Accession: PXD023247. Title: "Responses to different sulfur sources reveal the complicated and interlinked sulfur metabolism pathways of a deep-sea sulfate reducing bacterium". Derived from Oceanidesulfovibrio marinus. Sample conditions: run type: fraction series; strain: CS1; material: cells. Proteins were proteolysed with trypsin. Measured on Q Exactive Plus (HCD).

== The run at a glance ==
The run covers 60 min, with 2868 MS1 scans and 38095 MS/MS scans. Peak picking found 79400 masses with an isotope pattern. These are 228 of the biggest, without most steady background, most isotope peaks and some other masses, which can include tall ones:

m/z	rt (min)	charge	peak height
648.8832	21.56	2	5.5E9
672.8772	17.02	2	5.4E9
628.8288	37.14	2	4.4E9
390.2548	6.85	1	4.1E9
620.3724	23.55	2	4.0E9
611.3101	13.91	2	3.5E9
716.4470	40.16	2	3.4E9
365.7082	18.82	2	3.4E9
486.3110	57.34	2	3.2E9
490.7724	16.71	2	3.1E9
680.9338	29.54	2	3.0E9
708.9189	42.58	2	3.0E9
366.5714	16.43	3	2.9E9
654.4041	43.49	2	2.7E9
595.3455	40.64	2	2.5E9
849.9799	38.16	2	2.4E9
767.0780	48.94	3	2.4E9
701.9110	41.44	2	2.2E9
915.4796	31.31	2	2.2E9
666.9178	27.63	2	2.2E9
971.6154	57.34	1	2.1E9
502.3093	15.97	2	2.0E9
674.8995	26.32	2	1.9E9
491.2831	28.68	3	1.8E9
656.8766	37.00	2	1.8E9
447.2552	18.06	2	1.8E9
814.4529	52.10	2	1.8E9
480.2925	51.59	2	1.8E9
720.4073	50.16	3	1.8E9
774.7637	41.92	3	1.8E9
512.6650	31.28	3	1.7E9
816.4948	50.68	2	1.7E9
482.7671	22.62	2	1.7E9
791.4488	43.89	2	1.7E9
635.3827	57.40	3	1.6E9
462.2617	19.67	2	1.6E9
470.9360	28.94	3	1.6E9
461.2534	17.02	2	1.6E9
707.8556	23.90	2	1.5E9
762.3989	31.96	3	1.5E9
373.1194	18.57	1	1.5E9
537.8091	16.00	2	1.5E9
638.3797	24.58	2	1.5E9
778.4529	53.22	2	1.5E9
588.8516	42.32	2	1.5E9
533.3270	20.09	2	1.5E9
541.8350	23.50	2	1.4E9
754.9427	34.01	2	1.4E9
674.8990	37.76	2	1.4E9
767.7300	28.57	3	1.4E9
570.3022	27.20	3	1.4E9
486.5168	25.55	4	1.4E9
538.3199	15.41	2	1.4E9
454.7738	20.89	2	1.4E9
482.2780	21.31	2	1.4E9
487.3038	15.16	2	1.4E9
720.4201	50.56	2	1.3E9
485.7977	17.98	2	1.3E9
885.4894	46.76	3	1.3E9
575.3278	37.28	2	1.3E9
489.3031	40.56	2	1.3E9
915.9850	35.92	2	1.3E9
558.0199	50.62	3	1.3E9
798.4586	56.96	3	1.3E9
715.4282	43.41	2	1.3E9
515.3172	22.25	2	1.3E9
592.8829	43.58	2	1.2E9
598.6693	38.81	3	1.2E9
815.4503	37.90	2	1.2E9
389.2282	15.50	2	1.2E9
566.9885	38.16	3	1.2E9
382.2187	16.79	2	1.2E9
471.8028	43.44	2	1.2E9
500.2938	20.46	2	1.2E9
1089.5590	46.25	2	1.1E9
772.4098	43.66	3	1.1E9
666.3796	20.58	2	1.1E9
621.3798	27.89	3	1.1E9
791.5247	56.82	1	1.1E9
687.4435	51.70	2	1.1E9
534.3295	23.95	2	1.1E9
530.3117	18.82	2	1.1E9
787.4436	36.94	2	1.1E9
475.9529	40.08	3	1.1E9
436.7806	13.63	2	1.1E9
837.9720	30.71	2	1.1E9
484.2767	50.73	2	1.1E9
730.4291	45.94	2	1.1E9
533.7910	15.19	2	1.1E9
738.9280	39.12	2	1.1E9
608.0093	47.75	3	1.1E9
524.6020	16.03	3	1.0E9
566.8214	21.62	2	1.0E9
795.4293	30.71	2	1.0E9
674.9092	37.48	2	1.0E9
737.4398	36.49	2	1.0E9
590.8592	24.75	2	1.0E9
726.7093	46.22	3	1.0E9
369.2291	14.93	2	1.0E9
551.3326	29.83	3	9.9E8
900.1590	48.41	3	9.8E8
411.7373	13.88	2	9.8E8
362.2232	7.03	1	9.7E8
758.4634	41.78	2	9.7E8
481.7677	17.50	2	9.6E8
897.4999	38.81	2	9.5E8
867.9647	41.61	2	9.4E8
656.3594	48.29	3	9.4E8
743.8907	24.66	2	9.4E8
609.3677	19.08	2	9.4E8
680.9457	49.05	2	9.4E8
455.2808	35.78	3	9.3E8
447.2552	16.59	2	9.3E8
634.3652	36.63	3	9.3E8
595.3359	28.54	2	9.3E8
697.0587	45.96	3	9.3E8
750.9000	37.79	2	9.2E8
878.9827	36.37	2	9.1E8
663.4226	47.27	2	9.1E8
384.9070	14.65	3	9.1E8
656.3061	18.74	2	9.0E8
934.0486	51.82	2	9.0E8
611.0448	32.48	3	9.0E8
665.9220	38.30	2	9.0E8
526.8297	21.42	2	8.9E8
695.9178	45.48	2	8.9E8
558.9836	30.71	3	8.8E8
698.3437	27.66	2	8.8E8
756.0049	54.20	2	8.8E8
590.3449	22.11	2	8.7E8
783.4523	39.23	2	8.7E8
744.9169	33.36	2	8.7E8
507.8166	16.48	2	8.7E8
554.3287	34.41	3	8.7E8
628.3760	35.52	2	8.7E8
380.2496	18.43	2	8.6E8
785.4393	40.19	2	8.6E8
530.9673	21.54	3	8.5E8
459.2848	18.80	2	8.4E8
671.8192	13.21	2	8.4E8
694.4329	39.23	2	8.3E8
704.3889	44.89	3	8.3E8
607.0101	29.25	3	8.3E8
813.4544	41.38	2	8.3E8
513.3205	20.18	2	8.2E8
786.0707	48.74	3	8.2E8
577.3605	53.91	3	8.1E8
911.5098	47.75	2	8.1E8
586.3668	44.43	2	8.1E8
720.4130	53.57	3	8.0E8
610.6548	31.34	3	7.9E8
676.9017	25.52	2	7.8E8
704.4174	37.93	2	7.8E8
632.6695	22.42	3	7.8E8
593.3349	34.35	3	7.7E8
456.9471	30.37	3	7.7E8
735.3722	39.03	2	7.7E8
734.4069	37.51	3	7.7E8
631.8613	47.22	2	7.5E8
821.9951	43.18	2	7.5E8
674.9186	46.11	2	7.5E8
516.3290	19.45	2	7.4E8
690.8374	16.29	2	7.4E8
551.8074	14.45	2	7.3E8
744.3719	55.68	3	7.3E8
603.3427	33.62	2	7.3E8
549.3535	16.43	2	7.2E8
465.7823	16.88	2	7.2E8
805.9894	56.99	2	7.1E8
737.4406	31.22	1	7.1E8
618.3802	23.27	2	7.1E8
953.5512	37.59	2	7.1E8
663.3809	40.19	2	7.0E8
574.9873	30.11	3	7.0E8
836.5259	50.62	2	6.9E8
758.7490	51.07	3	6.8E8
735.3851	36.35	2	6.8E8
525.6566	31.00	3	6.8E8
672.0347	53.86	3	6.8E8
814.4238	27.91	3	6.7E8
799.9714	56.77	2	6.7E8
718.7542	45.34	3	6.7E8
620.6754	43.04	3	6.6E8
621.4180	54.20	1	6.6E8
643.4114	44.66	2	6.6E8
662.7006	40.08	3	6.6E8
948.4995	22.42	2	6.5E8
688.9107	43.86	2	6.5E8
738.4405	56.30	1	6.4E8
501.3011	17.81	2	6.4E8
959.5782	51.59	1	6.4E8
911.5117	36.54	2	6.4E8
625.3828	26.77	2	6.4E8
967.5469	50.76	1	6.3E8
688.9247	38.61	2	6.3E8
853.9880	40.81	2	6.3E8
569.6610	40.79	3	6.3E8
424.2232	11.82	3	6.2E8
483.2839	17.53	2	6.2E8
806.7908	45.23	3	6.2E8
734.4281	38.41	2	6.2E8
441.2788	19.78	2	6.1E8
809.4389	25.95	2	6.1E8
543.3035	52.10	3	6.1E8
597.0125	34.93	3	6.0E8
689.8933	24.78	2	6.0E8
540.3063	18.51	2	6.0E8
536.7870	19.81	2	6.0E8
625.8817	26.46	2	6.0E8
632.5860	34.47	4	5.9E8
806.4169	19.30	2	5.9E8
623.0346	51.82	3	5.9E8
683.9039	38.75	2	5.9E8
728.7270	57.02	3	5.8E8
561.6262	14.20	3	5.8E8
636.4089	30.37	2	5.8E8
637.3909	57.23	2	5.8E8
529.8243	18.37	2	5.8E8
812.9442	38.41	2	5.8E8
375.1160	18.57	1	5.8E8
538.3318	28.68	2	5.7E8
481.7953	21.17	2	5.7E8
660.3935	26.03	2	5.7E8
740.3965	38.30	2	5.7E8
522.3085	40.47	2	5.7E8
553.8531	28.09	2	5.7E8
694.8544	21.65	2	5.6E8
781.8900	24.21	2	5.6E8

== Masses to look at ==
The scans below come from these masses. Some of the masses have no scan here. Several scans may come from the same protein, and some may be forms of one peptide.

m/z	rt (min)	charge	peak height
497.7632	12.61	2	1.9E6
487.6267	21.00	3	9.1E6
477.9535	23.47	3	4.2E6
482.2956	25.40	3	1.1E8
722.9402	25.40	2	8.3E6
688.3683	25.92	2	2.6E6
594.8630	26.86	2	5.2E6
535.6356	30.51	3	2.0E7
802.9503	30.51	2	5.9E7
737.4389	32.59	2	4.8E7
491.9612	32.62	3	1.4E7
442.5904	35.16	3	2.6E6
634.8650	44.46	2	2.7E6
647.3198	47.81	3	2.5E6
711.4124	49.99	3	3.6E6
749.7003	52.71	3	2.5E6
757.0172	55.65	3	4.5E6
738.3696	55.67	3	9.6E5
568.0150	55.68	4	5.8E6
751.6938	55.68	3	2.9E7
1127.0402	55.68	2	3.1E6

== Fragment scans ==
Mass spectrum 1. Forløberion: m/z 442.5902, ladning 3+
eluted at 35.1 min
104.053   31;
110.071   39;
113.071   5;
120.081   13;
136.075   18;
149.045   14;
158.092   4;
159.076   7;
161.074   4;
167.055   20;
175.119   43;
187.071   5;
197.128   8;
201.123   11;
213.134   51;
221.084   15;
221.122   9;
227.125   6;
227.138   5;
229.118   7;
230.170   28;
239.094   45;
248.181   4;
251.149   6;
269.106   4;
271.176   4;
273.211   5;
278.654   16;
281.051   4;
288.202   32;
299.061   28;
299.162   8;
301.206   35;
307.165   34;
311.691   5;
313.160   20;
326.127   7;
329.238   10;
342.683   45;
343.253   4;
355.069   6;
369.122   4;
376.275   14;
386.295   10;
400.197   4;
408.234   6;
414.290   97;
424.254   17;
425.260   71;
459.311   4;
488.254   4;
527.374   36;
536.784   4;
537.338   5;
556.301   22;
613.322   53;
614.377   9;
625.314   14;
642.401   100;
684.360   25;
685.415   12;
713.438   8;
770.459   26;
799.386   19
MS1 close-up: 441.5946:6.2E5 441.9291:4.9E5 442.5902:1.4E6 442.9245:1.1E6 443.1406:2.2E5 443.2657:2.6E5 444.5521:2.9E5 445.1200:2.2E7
Peak annotations: 175.12 y1 +R, 288.20 y2 +L, 425.26 y3 +H, 213.13 y3++, 556.30 y4 +M, 278.65 y4++, 613.32 y5 +G, 307.17 y5++, 684.36 y6 +A, 342.68 y6++, 799.39 y7 +N(+0.98), 400.20 y7++, 301.21 b1 +(+229.16)-A, 414.29 b2 +L, 527.37 b3 +L, 642.40 b4 +N(+0.98), 713.44 b5 +A, 770.46 b6 +G, 158.09 y1-NH3, 271.18 y2-NH3, 408.23 y3-NH3, 273.21 a1, 386.30 a2, 159.08 internal-N(+0.98)A-CO, 187.07 internal-N(+0.98)A, 201.12 internal-LN(+0.98)-CO, 229.12 internal-LN(+0.98), 251.15 internal-HL, 269.11 internal-MH, 326.13 internal-GMH, 104.05 Imm-M, 110.07 Imm-H, 230.17 whole tag
Proposed peptide: (+229.16)-ALLN(+0.98)AGMHLR (0.99)
From: Anti-sigma factor antagonist (DQK91_04905, A0A6P1ZNU3)

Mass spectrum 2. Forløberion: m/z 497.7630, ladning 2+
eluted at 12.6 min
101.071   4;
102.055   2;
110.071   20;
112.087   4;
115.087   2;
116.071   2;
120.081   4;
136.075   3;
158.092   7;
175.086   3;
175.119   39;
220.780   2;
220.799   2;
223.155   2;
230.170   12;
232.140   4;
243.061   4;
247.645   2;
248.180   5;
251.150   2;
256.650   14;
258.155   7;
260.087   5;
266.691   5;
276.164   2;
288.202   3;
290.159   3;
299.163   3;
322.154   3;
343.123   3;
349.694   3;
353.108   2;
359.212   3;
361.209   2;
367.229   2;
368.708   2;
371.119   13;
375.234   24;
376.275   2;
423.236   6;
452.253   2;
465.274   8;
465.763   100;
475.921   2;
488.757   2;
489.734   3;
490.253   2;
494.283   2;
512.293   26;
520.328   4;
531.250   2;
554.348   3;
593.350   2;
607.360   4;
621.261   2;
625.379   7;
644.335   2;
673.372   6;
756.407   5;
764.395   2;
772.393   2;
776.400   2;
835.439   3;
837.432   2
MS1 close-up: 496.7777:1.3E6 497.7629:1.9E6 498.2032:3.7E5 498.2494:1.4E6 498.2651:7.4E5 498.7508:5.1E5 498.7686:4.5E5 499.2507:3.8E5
Peak annotations: -
Proposed peptide: no reliable match

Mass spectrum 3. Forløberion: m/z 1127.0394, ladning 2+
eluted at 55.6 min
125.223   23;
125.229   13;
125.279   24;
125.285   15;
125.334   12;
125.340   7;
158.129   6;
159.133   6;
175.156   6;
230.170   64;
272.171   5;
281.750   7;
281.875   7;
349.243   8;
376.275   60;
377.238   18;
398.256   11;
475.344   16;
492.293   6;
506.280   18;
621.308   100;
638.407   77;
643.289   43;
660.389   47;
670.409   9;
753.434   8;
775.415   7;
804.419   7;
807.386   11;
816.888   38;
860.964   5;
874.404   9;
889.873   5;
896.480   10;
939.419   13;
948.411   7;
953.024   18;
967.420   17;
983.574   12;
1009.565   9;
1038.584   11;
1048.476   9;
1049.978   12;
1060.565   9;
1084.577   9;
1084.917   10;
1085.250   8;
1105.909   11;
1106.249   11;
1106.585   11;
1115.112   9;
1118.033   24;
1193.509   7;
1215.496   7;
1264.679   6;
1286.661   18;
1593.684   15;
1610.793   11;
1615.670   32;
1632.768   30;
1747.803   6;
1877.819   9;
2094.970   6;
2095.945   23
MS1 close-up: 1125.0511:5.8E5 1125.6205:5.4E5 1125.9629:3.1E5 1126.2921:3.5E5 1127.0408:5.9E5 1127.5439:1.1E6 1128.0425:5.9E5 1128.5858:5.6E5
Peak annotations: 376.28 y1 +K(+229.16), 475.34 y2 +V, 638.41 y3 +Y, 775.42 y4 +D(+21.98), 1060.57 y6 +WV, 1286.66 y8 +PE, 1632.77 y10 +WC(+57.02), 816.89 y10++, 1747.80 y11 +D, 874.40 y11++, 377.24 b1 +(+229.16)-F, 506.28 b2 +E, 621.31 b3 +D, 807.39 b4 +W, 967.42 b5 +C(+57.02), 1193.51 b7 +PE, 1615.67 b10 +WVD(+21.98), 349.24 a1, 939.42 a5, 1118.03 parent-H2O++, 230.17 whole tag
Proposed peptide: (+229.16)-FEDWC(+57.02)PEWVDYVK(+229.16) + a sodium ion in place of a proton (+21.982 Da) (site open) (0.90)
From: Sulfite reductase (tusE, A0A6P1ZFL0)

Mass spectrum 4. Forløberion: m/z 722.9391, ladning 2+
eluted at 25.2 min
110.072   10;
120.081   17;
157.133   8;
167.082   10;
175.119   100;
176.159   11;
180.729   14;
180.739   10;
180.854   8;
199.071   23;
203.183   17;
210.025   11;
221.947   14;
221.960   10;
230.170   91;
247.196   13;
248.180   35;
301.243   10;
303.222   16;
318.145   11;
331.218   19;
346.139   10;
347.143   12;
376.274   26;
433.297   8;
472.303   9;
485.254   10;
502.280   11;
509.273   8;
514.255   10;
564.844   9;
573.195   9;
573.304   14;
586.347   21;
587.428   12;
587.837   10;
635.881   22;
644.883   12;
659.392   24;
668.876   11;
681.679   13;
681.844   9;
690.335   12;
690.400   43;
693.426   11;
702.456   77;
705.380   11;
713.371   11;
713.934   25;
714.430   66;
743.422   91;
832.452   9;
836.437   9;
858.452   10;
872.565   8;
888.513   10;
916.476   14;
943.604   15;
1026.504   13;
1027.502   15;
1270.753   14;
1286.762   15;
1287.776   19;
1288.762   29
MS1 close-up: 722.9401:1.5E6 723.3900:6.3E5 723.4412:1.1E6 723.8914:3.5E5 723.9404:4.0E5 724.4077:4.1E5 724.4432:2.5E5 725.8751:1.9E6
Peak annotations: 175.12 y1 +R, 502.28 y4 +PMV, 743.42 y7 +GIA, 858.45 y8 +N(+0.98), 587.43 b1 +(+229.16)-K(+229.16), 702.46 b2 +N(+0.98), 872.57 b4 +GI, 943.60 b5 +A, 472.30 b5++, 586.35 b7++ +PM, 1270.75 b8 +V, 635.88 b8++, 485.25 y4-NH3, 713.93 parent-H2O++, 714.43 parent-NH3++, 230.17 whole tag
Proposed peptide: (+229.16)-K(+229.16)N(+0.98)GIAPMVR (0.99)
From: Sulfite reductase (tusE, A0A6P1ZFL0)

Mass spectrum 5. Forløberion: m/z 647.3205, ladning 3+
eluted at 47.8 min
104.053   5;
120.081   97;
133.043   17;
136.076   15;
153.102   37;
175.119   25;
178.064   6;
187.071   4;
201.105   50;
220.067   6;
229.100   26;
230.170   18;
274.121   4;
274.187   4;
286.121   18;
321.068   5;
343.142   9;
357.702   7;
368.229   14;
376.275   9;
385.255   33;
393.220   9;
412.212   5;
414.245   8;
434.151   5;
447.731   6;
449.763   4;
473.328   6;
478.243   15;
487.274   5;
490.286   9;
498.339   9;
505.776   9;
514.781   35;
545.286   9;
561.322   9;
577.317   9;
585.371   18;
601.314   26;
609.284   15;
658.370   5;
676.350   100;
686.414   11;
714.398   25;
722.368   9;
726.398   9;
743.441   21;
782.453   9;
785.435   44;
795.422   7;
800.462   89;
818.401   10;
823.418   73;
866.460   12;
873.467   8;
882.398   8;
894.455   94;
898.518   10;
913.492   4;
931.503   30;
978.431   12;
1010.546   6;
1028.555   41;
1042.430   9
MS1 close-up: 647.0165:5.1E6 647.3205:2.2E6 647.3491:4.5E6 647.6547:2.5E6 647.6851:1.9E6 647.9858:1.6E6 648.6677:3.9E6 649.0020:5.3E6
Peak annotations: 175.12 y1 +R, 274.19 y2 +V, 478.24 y4 +GM(+15.99), 609.28 y5 +M, 722.37 y6 +L, 882.40 y7 +C(+57.02), 1042.43 y8 +C(+57.02), 487.27 b3 +(+229.16)-AAD, 601.31 b5 +GG, 714.40 b6 +L, 785.44 b7 +A, 898.52 b8 +I, 414.25 y4-CH4SO, 545.29 y5-CH4SO, 658.37 y6-CH4SO, 818.40 y7-CH4SO, 978.43 y8-CH4SO, 104.05 Imm-M, 133.04 Imm-C(cam), 230.17 whole tag
Proposed peptide: (+229.16)-AADGGLAIC(+57.02)C(+57.02)LMGM(+15.99)VR (0.98)
From: Anti-sigma factor antagonist (DQK91_04905, A0A6P1ZNU3)

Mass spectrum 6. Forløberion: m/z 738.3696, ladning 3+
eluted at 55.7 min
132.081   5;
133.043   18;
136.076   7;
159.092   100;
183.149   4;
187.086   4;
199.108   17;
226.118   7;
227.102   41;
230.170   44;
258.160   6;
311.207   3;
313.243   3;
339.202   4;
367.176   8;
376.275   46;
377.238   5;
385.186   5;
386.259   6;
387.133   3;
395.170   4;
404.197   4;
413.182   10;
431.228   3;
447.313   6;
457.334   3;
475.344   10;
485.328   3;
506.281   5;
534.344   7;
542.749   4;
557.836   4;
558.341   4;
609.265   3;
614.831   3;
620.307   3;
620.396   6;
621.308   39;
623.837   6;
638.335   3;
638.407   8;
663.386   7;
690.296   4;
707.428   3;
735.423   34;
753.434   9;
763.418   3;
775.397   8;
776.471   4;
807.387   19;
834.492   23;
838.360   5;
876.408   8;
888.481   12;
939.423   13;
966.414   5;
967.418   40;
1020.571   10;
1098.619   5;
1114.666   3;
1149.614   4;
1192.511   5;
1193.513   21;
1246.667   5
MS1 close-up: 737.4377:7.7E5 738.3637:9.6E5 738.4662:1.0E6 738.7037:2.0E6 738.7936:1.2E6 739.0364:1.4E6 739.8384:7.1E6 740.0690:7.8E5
Compared with scan 3, this peptide measures about 39.98 Da lighter. The peaks in common include that scan's b2, b3, b4, b5, b7, y1, y2 and y3. Moved by the same mass: that scan's y4 to 735.42, y6 to 1020.57, y8 to 1246.67.
Peak annotations: 376.28 y1 +K(+229.16), 475.34 y2 +V, 638.41 y3 +Y, 735.42 y4 +D(-18.01), 834.49 y5 +V, 1020.57 y6 +W, 1149.61 y7 +E, 1246.67 y8 +P, 623.84 y8++, 377.24 b1 +(+229.16)-F, 506.28 b2 +E, 621.31 b3 +D, 807.39 b4 +W, 967.42 b5 +C(+57.02), 1193.51 b7 +PE, 457.33 y2-H2O, 620.40 y3-H2O, 614.83 y8-H2O++, 939.42 a5, 199.11 internal-PE-CO, 227.10 internal-PE, 387.13 internal-C(+57.02)PE, 395.17 internal-PEW-H2O, 413.18 internal-PEW, 609.27 internal-PEWVD(-18.01), 133.04 Imm-C(cam), 136.08 Imm-Y, 159.09 Imm-W, 230.17 whole tag
Proposed peptide: (+229.16)-FEDWC(+57.02)PEWVD(-18.01)YVK(+229.16) (0.85)
From: Sulfite reductase (tusE, A0A6P1ZFL0)

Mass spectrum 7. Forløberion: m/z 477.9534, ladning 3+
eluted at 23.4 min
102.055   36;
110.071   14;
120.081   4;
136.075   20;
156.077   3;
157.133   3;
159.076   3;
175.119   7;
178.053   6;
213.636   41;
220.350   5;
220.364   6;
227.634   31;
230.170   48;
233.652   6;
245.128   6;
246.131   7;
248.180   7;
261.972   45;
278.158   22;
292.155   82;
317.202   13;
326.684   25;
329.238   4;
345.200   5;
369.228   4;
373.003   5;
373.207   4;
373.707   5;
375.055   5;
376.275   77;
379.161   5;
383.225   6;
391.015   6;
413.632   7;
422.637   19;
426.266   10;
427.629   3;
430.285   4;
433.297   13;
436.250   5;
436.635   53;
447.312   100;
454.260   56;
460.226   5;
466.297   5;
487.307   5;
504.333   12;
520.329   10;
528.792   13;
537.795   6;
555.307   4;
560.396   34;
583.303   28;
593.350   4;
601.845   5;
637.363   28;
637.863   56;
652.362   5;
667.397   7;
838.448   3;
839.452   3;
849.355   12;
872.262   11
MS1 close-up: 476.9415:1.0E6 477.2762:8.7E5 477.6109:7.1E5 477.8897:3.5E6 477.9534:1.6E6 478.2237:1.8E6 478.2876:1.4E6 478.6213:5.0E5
Peak annotations: -
Proposed peptide: unknown

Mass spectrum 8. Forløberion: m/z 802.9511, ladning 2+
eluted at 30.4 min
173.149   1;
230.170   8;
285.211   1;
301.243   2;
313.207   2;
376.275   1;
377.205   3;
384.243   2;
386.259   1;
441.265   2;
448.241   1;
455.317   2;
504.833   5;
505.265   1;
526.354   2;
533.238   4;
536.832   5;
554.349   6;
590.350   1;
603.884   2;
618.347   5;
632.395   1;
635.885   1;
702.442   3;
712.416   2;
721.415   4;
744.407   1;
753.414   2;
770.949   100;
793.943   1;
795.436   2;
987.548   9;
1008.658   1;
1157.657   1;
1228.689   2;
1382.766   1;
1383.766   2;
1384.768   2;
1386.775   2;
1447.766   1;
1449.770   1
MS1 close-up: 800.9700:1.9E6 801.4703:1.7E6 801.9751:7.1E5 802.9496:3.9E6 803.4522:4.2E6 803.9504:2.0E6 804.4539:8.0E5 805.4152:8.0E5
Peak annotations: 533.24 y5, 987.55 y7 +PK(+229.16), 1157.66 y9 +GL, 1228.69 y10 +A, 377.21 b1 +(+229.16)-M(+15.99), 448.24 b2 +A, 505.27 b3 +G, 618.35 b4 +L, 536.83 b6++ +PK(+229.16), 635.89 b8++ +PT, 744.41 b10++ +GC(+57.02), 384.24 b2-CH4SO, 441.27 b3-CH4SO, 554.35 b4-CH4SO, 1008.66 b6-CH4SO, 590.35 a4, 770.95 parent-CH4SO++, 793.94 parent-H2O++, 230.17 whole tag
Proposed peptide: (+229.16)-M(+15.99)AGLPK(+229.16)PTGC(+57.02)V (0.99)
From: Sulfite reductase (tusE, A0A6P1ZFL0)

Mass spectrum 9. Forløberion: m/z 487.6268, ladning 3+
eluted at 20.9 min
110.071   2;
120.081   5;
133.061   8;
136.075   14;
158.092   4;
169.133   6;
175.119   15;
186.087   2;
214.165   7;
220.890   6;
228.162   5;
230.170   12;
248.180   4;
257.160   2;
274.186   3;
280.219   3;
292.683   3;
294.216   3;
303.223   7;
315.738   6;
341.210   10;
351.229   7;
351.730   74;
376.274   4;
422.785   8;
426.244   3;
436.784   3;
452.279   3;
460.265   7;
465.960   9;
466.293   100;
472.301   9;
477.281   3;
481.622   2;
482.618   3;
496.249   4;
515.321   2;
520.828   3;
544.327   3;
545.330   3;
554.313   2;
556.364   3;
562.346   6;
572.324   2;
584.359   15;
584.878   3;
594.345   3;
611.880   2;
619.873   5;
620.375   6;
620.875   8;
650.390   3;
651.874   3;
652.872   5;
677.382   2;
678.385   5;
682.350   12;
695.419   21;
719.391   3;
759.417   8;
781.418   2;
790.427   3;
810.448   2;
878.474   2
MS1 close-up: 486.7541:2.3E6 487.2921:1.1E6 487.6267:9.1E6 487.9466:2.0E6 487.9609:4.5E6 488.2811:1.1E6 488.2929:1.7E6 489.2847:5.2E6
Compared with scan 4, the neutral mass is about 15.99 Da heavier. Shared peaks include that scan's b5++ and y1. Shifted by that mass, divided by the ion's charge: scan 4's b7++ to 594.35, y7 to 759.42.
Peak annotations: 175.12 y1 +R, 274.19 y2 +V, 759.42 y7, 294.22 b1++ +(+229.16)-K(+229.16), 351.73 b2++ +N(+0.98), 436.78 b4++ +GI, 472.30 b5++ +A, 520.83 b6++ +P, 594.35 b7++ +M(+15.99), 158.09 y1-NH3, 257.16 y2-NH3, 695.42 y7-CH4SO, 810.45 y8-CH4SO, 466.29 parent-CH4SO+++, 481.62 parent-H2O+++, 230.17 whole tag
Proposed peptide: (+229.16)-K(+229.16)N(+0.98)GIAPM(+15.99)VR (0.99)
From: Sulfite reductase (tusE, A0A6P1ZFL0)

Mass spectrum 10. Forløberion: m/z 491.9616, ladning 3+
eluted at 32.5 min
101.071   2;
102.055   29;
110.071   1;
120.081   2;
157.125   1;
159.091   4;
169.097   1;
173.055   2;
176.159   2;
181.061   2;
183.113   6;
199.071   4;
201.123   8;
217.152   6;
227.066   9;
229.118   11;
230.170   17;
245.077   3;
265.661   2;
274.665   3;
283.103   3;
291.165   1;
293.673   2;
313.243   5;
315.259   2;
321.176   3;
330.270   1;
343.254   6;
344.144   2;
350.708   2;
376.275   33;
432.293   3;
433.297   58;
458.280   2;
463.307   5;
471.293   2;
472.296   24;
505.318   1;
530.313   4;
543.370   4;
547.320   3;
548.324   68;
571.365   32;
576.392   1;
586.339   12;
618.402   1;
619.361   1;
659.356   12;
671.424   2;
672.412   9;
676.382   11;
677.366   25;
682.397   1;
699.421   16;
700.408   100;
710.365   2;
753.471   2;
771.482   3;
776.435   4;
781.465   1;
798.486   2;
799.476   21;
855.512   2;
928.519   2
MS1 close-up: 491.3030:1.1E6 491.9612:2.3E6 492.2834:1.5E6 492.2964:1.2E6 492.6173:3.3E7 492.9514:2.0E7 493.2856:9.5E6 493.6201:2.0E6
Peak annotations: 376.28 y1 +K(+229.16), 548.32 y3 +GD, 274.67 y3++, 619.36 y4 +A, 676.38 y5 +G, 458.28 b2 +(+229.16)-VE, 586.34 b3 +Q, 699.42 b4 +L, 798.49 b5 +V, 855.51 b6 +G, 530.31 y3-H2O, 265.66 y3-H2O++, 659.36 y5-NH3, 682.40 b4-NH3, 781.47 b5-NH3, 671.42 a4, 101.07 Imm-Q, 102.06 Imm-E, 230.17 whole tag
Proposed peptide: (+229.16)-VEQLVGAGDK(+229.16) (0.90); or (+229.16)-VEQLVGADGK(+229.16) (0.05)
From: Anti-sigma factor antagonist (DQK91_04905, A0A6P1ZNU3)

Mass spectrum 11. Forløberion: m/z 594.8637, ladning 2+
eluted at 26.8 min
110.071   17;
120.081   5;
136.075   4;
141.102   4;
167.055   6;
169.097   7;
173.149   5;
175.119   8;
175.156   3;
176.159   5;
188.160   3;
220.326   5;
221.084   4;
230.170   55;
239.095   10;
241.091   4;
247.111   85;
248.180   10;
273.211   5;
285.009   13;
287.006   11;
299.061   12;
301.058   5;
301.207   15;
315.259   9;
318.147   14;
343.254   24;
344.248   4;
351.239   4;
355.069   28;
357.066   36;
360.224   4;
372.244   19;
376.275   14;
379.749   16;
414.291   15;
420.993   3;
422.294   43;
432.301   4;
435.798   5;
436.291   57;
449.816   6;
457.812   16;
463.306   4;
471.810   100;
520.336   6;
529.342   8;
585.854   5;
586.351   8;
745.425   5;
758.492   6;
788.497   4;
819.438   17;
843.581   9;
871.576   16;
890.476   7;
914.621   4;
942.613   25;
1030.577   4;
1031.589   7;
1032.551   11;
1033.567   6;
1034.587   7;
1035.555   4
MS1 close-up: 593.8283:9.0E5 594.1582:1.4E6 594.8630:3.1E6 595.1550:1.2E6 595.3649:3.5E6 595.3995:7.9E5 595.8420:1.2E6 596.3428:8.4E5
Peak annotations: 247.11 y2 +PM, 318.15 y3 +A, 758.49 b3 +(+229.16)-K(+229.16)NG, 871.58 b4 +I, 436.29 b4++, 942.61 b5 +A, 471.81 b5++, 520.34 b6++ +P, 843.58 a4, 914.62 a5, 585.85 parent-H2O++, 586.35 parent-NH3++, 230.17 whole tag
Proposed peptide: (+229.16)-K(+229.16)NGIAPM (0.75)
From: Sulfite reductase (tusE, A0A6P1ZFL0), if the peptide is right

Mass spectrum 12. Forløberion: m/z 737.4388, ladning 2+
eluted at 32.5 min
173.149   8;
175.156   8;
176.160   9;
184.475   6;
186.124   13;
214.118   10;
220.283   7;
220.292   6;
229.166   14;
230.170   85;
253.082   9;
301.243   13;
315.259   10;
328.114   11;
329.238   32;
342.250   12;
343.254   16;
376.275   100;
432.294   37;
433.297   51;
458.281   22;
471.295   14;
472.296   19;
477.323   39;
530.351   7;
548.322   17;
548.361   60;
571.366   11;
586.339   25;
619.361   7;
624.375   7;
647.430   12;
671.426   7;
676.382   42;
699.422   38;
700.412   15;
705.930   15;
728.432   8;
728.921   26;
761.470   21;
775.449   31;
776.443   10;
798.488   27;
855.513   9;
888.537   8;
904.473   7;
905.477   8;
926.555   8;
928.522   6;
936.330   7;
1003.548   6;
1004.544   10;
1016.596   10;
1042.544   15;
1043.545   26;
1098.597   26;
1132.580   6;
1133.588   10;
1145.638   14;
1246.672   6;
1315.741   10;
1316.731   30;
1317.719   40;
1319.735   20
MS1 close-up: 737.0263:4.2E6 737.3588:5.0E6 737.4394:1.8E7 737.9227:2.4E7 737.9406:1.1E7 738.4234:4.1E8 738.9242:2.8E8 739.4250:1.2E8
Same neutral mass as scan 10, at another charge and at about the same time. Recurring here: that scan's b3, b4, b5, b6, y1, y3, y4 and y5.
Peak annotations: 376.28 y1 +K(+229.16), 548.32 y3 +GD, 619.36 y4 +A, 676.38 y5 +G, 775.45 y6 +V, 888.54 y7 +L, 1016.60 y8 +Q, 1145.64 y9 +E, 329.24 b1 +(+229.16)-V, 458.28 b2 +E, 586.34 b3 +Q, 699.42 b4 +L, 798.49 b5 +V, 855.51 b6 +G, 926.56 b7 +A, 1098.60 b9 +GD, 301.24 a1, 671.43 a4, 728.43 parent-H2O++, 728.92 parent-NH3++, 230.17 whole tag
Proposed peptide: (+229.16)-VEQLVGAGDK(+229.16) (0.99)
From: Anti-sigma factor antagonist (DQK91_04905, A0A6P1ZNU3)

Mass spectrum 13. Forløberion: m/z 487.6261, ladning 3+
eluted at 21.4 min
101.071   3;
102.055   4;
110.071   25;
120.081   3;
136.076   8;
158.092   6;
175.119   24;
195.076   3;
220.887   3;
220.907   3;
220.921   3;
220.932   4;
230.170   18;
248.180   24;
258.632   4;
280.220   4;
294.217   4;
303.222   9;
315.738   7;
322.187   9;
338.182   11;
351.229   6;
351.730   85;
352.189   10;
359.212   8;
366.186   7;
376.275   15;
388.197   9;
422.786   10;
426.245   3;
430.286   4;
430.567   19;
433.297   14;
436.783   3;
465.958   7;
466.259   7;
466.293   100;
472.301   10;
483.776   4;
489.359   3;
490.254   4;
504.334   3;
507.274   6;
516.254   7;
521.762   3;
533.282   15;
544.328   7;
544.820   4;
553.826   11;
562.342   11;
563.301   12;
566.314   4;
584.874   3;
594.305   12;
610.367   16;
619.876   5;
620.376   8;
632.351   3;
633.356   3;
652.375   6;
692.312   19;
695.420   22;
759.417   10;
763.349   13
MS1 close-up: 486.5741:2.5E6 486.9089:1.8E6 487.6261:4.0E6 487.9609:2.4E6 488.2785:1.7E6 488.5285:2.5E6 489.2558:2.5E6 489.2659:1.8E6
Same precursor as scan 9. Shared peaks include that scan's b1++, b2++, b4++, b5++, y1 and y7.
Peak annotations: 175.12 y1 +R, 759.42 y7, 294.22 b1++ +(+229.16)-K(+229.16), 351.73 b2++ +N(+0.98), 436.78 b4++ +GI, 472.30 b5++ +A, 158.09 y1-NH3, 695.42 y7-CH4SO, 466.29 parent-CH4SO+++, 230.17 whole tag
Proposed peptide: (+229.16)-K(+229.16)N(+0.98)GIAPM(+15.99)VR (0.95)
From: Sulfite reductase (tusE, A0A6P1ZFL0)

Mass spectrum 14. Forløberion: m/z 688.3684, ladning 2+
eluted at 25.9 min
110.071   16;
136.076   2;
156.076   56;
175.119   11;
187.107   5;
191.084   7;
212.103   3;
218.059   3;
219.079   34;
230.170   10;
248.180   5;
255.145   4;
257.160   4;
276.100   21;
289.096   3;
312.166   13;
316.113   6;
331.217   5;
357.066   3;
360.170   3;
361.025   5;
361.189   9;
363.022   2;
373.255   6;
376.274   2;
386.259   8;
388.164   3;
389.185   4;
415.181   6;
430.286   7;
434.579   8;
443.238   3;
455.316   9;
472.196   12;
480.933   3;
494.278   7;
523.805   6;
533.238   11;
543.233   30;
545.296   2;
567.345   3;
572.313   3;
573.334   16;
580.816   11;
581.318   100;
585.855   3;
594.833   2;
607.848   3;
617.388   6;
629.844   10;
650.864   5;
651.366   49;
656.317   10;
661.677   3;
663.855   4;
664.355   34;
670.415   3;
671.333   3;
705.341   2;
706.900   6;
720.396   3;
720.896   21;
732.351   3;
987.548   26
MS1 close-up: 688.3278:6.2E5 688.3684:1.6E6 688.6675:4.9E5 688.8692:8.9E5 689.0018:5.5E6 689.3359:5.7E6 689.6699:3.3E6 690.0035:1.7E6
Peak annotations: 533.24 y5, 987.55 y7 +PK(+229.16), 494.28 y7++, 219.08 b2 +M(+15.99)A, 276.10 b3 +G, 389.19 b4 +L, 212.10 b3-CH4SO, 191.08 a2, 361.19 a4, 230.17 whole tag
Proposed peptide: M(+15.99)AGLPK(+229.16)PTGC(+57.02)V (0.40)
From: Sulfite reductase (tusE, A0A6P1ZFL0), if the peptide is right

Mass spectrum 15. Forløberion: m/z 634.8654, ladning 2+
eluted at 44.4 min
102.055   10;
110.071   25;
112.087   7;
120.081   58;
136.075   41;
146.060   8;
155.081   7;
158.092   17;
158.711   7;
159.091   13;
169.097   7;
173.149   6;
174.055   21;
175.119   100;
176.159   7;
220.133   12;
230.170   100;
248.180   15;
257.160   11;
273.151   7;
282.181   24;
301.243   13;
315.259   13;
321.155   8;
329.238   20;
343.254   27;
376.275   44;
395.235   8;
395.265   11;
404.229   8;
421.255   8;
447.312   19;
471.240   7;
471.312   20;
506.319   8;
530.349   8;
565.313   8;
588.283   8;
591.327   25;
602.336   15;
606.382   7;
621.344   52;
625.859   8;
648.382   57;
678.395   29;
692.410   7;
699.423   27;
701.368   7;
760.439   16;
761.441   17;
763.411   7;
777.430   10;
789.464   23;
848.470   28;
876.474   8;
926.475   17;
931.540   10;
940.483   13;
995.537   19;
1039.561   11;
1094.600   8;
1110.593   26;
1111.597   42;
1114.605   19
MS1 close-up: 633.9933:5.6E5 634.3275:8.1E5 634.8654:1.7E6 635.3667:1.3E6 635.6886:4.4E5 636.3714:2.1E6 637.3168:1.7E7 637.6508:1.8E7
Peak annotations: 175.12 y1 +R, 421.26 y3 +FV, 648.38 y6 +VGA, 763.41 y7 +D, 926.48 y8 +Y, 343.25 b1 +(+229.16)-L, 506.32 b2 +Y, 621.34 b3 +D, 777.43 b5 +VG, 848.47 b6 +A, 995.54 b7 +F, 1094.60 b8 +V, 158.09 y1-NH3, 257.16 y2-NH3, 404.23 y3-NH3, 315.26 a1, 625.86 parent-H2O++, 112.09 Imm-R-NH3, 120.08 Imm-F, 136.08 Imm-Y, 230.17 whole tag
Proposed peptide: (+229.16)-LYDVGAFVR (0.99)
From: DNA internalization-related competence protein ComEC/Rec2 (E8L03_16480, A0ABX6NIL8)
Probably co-isolated: (+229.16)-AGLIDASGNSPTGIFVR, charge 3, m/z 635.35; its peaks: 471.31 b3, 692.41 y6, 699.42 b5, 789.46 y7

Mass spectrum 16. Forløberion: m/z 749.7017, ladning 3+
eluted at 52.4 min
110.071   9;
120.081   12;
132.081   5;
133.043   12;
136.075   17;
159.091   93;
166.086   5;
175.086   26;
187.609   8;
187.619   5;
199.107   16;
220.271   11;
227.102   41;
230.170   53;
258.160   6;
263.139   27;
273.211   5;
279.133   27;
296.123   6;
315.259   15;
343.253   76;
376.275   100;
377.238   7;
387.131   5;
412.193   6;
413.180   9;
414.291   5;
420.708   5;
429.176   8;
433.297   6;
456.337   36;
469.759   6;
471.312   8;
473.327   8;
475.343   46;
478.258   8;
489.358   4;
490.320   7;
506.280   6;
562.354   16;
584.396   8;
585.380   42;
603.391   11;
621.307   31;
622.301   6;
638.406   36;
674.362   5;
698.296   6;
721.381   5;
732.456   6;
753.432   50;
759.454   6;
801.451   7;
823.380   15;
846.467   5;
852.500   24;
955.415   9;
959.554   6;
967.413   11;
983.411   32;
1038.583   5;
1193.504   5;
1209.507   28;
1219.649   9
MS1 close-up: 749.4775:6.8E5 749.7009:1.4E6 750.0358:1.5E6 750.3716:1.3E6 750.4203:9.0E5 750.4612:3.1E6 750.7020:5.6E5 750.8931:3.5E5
Compared with scan 3, this peptide measures about 5.98 Da lighter. Recurring here: scan 3's b1, b2, b3, y1, y2 and y3.
Peak annotations: 376.28 y1 +K(+229.16), 475.34 y2 +V, 638.41 y3 +Y, 753.43 y4 +D, 852.50 y5 +V, 1038.58 y6 +W, 377.24 b1 +(+229.16)-F, 506.28 b2 +E, 621.31 b3 +D, 823.38 b4 +W(+15.99), 983.41 b5 +C(+57.02), 1209.51 b7 +PE, 955.42 a5, 199.11 internal-PE-CO, 227.10 internal-PE, 263.14 internal-YV, 387.13 internal-C(+57.02)PE, 413.18 internal-PEW, 120.08 Imm-F, 133.04 Imm-C(cam), 136.08 Imm-Y, 159.09 Imm-W, 230.17 whole tag
Proposed peptide: (+229.16)-FEDW(+15.99)C(+57.02)PEWVDYVK(+229.16) (0.90)
From: Sulfite reductase (tusE, A0A6P1ZFL0)

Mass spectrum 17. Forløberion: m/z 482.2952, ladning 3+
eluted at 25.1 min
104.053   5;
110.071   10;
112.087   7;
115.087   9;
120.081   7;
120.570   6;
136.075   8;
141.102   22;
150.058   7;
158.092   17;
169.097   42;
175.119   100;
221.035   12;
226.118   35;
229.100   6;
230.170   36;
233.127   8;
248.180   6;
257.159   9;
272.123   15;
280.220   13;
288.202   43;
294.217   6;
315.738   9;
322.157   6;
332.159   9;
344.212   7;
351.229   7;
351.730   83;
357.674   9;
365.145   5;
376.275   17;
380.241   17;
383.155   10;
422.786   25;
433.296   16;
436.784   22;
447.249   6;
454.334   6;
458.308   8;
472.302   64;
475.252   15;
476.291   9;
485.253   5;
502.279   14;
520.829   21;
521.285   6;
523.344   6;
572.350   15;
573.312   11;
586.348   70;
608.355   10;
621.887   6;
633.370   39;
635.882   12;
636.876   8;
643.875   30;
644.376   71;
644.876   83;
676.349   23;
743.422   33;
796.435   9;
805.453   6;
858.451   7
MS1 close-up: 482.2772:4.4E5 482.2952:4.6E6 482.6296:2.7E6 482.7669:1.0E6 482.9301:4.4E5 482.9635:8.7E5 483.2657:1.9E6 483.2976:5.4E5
The same neutral mass as scan 4, in a different charge state and at about the same time. Recurring here: that scan's b5++, b7++, b8++, y1, y4, y7 and y8.
Peak annotations: 175.12 y1 +R, 502.28 y4 +PMV, 573.31 y5 +A, 743.42 y7 +GI, 858.45 y8 +N(+0.98), 294.22 b1++ +(+229.16)-K(+229.16), 351.73 b2++ +N(+0.98), 380.24 b3++ +G, 436.78 b4++ +I, 472.30 b5++ +A, 520.83 b6++ +P, 586.35 b7++ +M, 635.88 b8++ +V, 158.09 y1-NH3, 257.16 y2-NH3, 485.25 y4-NH3, 476.29 parent-H2O+++, 104.05 Imm-M, 112.09 Imm-R-NH3, 230.17 whole tag
Proposed peptide: (+229.16)-K(+229.16)N(+0.98)GIAPMVR (0.99)
From: Sulfite reductase (tusE, A0A6P1ZFL0)

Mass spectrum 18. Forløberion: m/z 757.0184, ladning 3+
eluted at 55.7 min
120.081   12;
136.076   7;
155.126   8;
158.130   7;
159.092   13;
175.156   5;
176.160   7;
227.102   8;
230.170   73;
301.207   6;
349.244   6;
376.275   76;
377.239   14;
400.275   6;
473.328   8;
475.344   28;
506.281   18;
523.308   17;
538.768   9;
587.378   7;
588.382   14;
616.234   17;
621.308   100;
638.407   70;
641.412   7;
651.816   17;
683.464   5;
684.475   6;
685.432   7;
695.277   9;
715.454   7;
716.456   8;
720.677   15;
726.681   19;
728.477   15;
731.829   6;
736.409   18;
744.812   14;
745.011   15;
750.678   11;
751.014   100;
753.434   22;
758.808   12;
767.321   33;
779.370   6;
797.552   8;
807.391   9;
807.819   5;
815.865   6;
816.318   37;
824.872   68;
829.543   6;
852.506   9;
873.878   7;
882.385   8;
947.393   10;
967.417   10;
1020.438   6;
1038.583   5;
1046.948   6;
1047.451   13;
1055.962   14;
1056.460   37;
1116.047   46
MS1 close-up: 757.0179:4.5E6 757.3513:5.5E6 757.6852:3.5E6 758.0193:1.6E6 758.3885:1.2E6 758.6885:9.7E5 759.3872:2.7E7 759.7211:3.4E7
Relative to scan 3, this peptide measures about 15.97 Da heavier. Recurring here: that scan's b1, b2, b3, b4, b5, y1, y2 and y3. Shifted by that mass, divided by the ion's charge: that scan's y10++ to 824.87, y11++ to 882.39.
Peak annotations: 376.28 y1 +K(+229.16), 475.34 y2 +V, 638.41 y3 +Y, 753.43 y4 +D, 852.51 y5 +V, 1038.58 y6 +W, 651.82 y8++ +PE(+37.95), 731.83 y9++ +C(+57.02), 824.87 y10++ +W, 882.39 y11++ +D, 377.24 b1 +(+229.16)-F, 506.28 b2 +E, 621.31 b3 +D, 807.39 b4 +W, 967.42 b5 +C(+57.02), 736.41 y4-NH3, 815.87 y10-H2O++, 873.88 y11-NH3++, 349.24 a1, 751.01 parent-H2O+++, 120.08 Imm-F, 136.08 Imm-Y, 159.09 Imm-W, 230.17 whole tag
Proposed peptide: (+229.16)-FEDWC(+57.02)PEWVDYVK(+229.16) with a calcium ion in place of two protons (+37.947 Da); the site is not settled (0.90)
From: Sulfite reductase (tusE, A0A6P1ZFL0)

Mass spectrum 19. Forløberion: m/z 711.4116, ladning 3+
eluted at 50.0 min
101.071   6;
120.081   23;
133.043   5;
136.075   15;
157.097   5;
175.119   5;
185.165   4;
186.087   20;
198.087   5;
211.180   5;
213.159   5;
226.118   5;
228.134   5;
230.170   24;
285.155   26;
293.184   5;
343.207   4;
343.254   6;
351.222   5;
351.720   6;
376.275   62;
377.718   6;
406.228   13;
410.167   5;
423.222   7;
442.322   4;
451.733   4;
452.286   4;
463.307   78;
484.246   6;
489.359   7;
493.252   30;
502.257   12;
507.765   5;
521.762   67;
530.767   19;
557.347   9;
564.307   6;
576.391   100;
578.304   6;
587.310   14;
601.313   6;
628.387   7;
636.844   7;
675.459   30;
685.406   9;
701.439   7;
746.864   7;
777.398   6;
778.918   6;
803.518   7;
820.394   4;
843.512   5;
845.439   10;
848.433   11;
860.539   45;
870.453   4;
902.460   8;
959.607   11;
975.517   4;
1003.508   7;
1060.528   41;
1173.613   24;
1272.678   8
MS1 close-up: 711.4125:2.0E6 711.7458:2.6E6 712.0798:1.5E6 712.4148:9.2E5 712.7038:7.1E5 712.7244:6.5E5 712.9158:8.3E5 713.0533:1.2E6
Peak annotations: 376.28 y1 +K(+229.16), 463.31 y2 +S, 576.39 y3 +L, 675.46 y4 +V, 803.52 y5 +Q, 860.54 y6 +G, 959.61 y7 +V, 564.31 y15+++, 442.32 b2 +(+229.16)-VL, 557.35 b3 +D, 628.39 b4 +A, 685.41 b5 +G, 845.44 b6 +C(+57.02), 902.46 b7 +G, 1003.51 b8 +T, 1060.53 b9 +G, 1173.61 b10 +L, 1272.68 b11 +V, 843.51 y6-NH3, 975.52 a8, 157.10 internal-VG, 185.17 internal-LV-CO, 186.09 internal-GQ, 213.16 internal-LV, 228.13 internal-QV, 285.16 internal-VGQ, 101.07 Imm-Q, 133.04 Imm-C(cam), 230.17 whole tag
Proposed peptide: (+229.16)-VLDAGC(+57.02)GTGLVGQVLSK(+229.16) (0.99)
From: Class I SAM-dependent methyltransferase (E8L03_07765, A0ABX6NFA6)

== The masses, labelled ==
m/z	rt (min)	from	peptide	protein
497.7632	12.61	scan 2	no label	-
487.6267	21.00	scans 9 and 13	(+229.16)-K(+229.16)N(+0.98)GIAPM(+15.99)VR	tusE
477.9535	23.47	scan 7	no label	-
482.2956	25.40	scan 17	(+229.16)-K(+229.16)N(+0.98)GIAPMVR	tusE
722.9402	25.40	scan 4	(+229.16)-K(+229.16)N(+0.98)GIAPMVR	tusE
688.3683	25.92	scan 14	M(+15.99)AGLPK(+229.16)PTGC(+57.02)V (only a guess)	tusE, if the peptide is right
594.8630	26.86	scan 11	(+229.16)-K(+229.16)NGIAPM (uncertain)	tusE, if the peptide is right
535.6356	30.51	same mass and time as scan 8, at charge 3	(+229.16)-M(+15.99)AGLPK(+229.16)PTGC(+57.02)V	tusE
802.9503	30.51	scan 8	(+229.16)-M(+15.99)AGLPK(+229.16)PTGC(+57.02)V	tusE
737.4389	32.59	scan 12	(+229.16)-VEQLVGAGDK(+229.16)	Anti-sigma factor antagonist (A0A6P1ZNU3)
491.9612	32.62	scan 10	(+229.16)-VEQLVGAGDK(+229.16)	Anti-sigma factor antagonist (A0A6P1ZNU3)
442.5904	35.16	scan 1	(+229.16)-ALLN(+0.98)AGMHLR	Anti-sigma factor antagonist (A0A6P1ZNU3)
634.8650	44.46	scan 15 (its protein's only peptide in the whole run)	(+229.16)-LYDVGAFVR	DNA internalization-related competence protein ComEC/Rec2 (A0ABX6NIL8) (rests on one peptide)
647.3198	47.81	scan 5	(+229.16)-AADGGLAIC(+57.02)C(+57.02)LMGM(+15.99)VR	Anti-sigma factor antagonist (A0A6P1ZNU3)
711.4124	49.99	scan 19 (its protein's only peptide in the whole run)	(+229.16)-VLDAGC(+57.02)GTGLVGQVLSK(+229.16)	Class I SAM-dependent methyltransferase (A0ABX6NFA6) (rests on one peptide)
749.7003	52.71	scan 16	(+229.16)-FEDW(+15.99)C(+57.02)PEWVDYVK(+229.16)	tusE
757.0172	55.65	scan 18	(+229.16)-FEDWC(+57.02)PEWVDYVK(+229.16) with a calcium ion in place of two protons (+37.947 Da) (unlocalised)	tusE
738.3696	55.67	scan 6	(+229.16)-FEDWC(+57.02)PEWVD(-18.01)YVK(+229.16)	tusE
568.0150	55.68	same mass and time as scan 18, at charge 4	(+229.16)-FEDWC(+57.02)PEWVDYVK(+229.16) with a calcium ion in place of two protons (+37.947 Da); the site is not settled	tusE
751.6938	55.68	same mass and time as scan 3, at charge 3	(+229.16)-FEDWC(+57.02)PEWVDYVK(+229.16) and a sodium ion in place of a proton (+21.982 Da), position not fixed by the fragments	tusE
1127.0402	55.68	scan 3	(+229.16)-FEDWC(+57.02)PEWVDYVK(+229.16) and a sodium ion in place of a proton (+21.982 Da), position not fixed by the fragments	tusE

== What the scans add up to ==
- Scans 1, 5, 10 and 12: 3 peptides of Anti-sigma factor antagonist (DQK91_04905, A0A6P1ZNU3). These scans cover residues 34-43 and 62-87 of its 111 residues.
- Scans 3, 4, 6, 8, 9, 13, 16, 17 and 18: 3 peptides of Sulfite reductase (tusE, A0A6P1ZFL0). These scans cover residues 22-34, 59-67 and 95-105 of its 105 residues. Scans 11 and 14 may belong here too.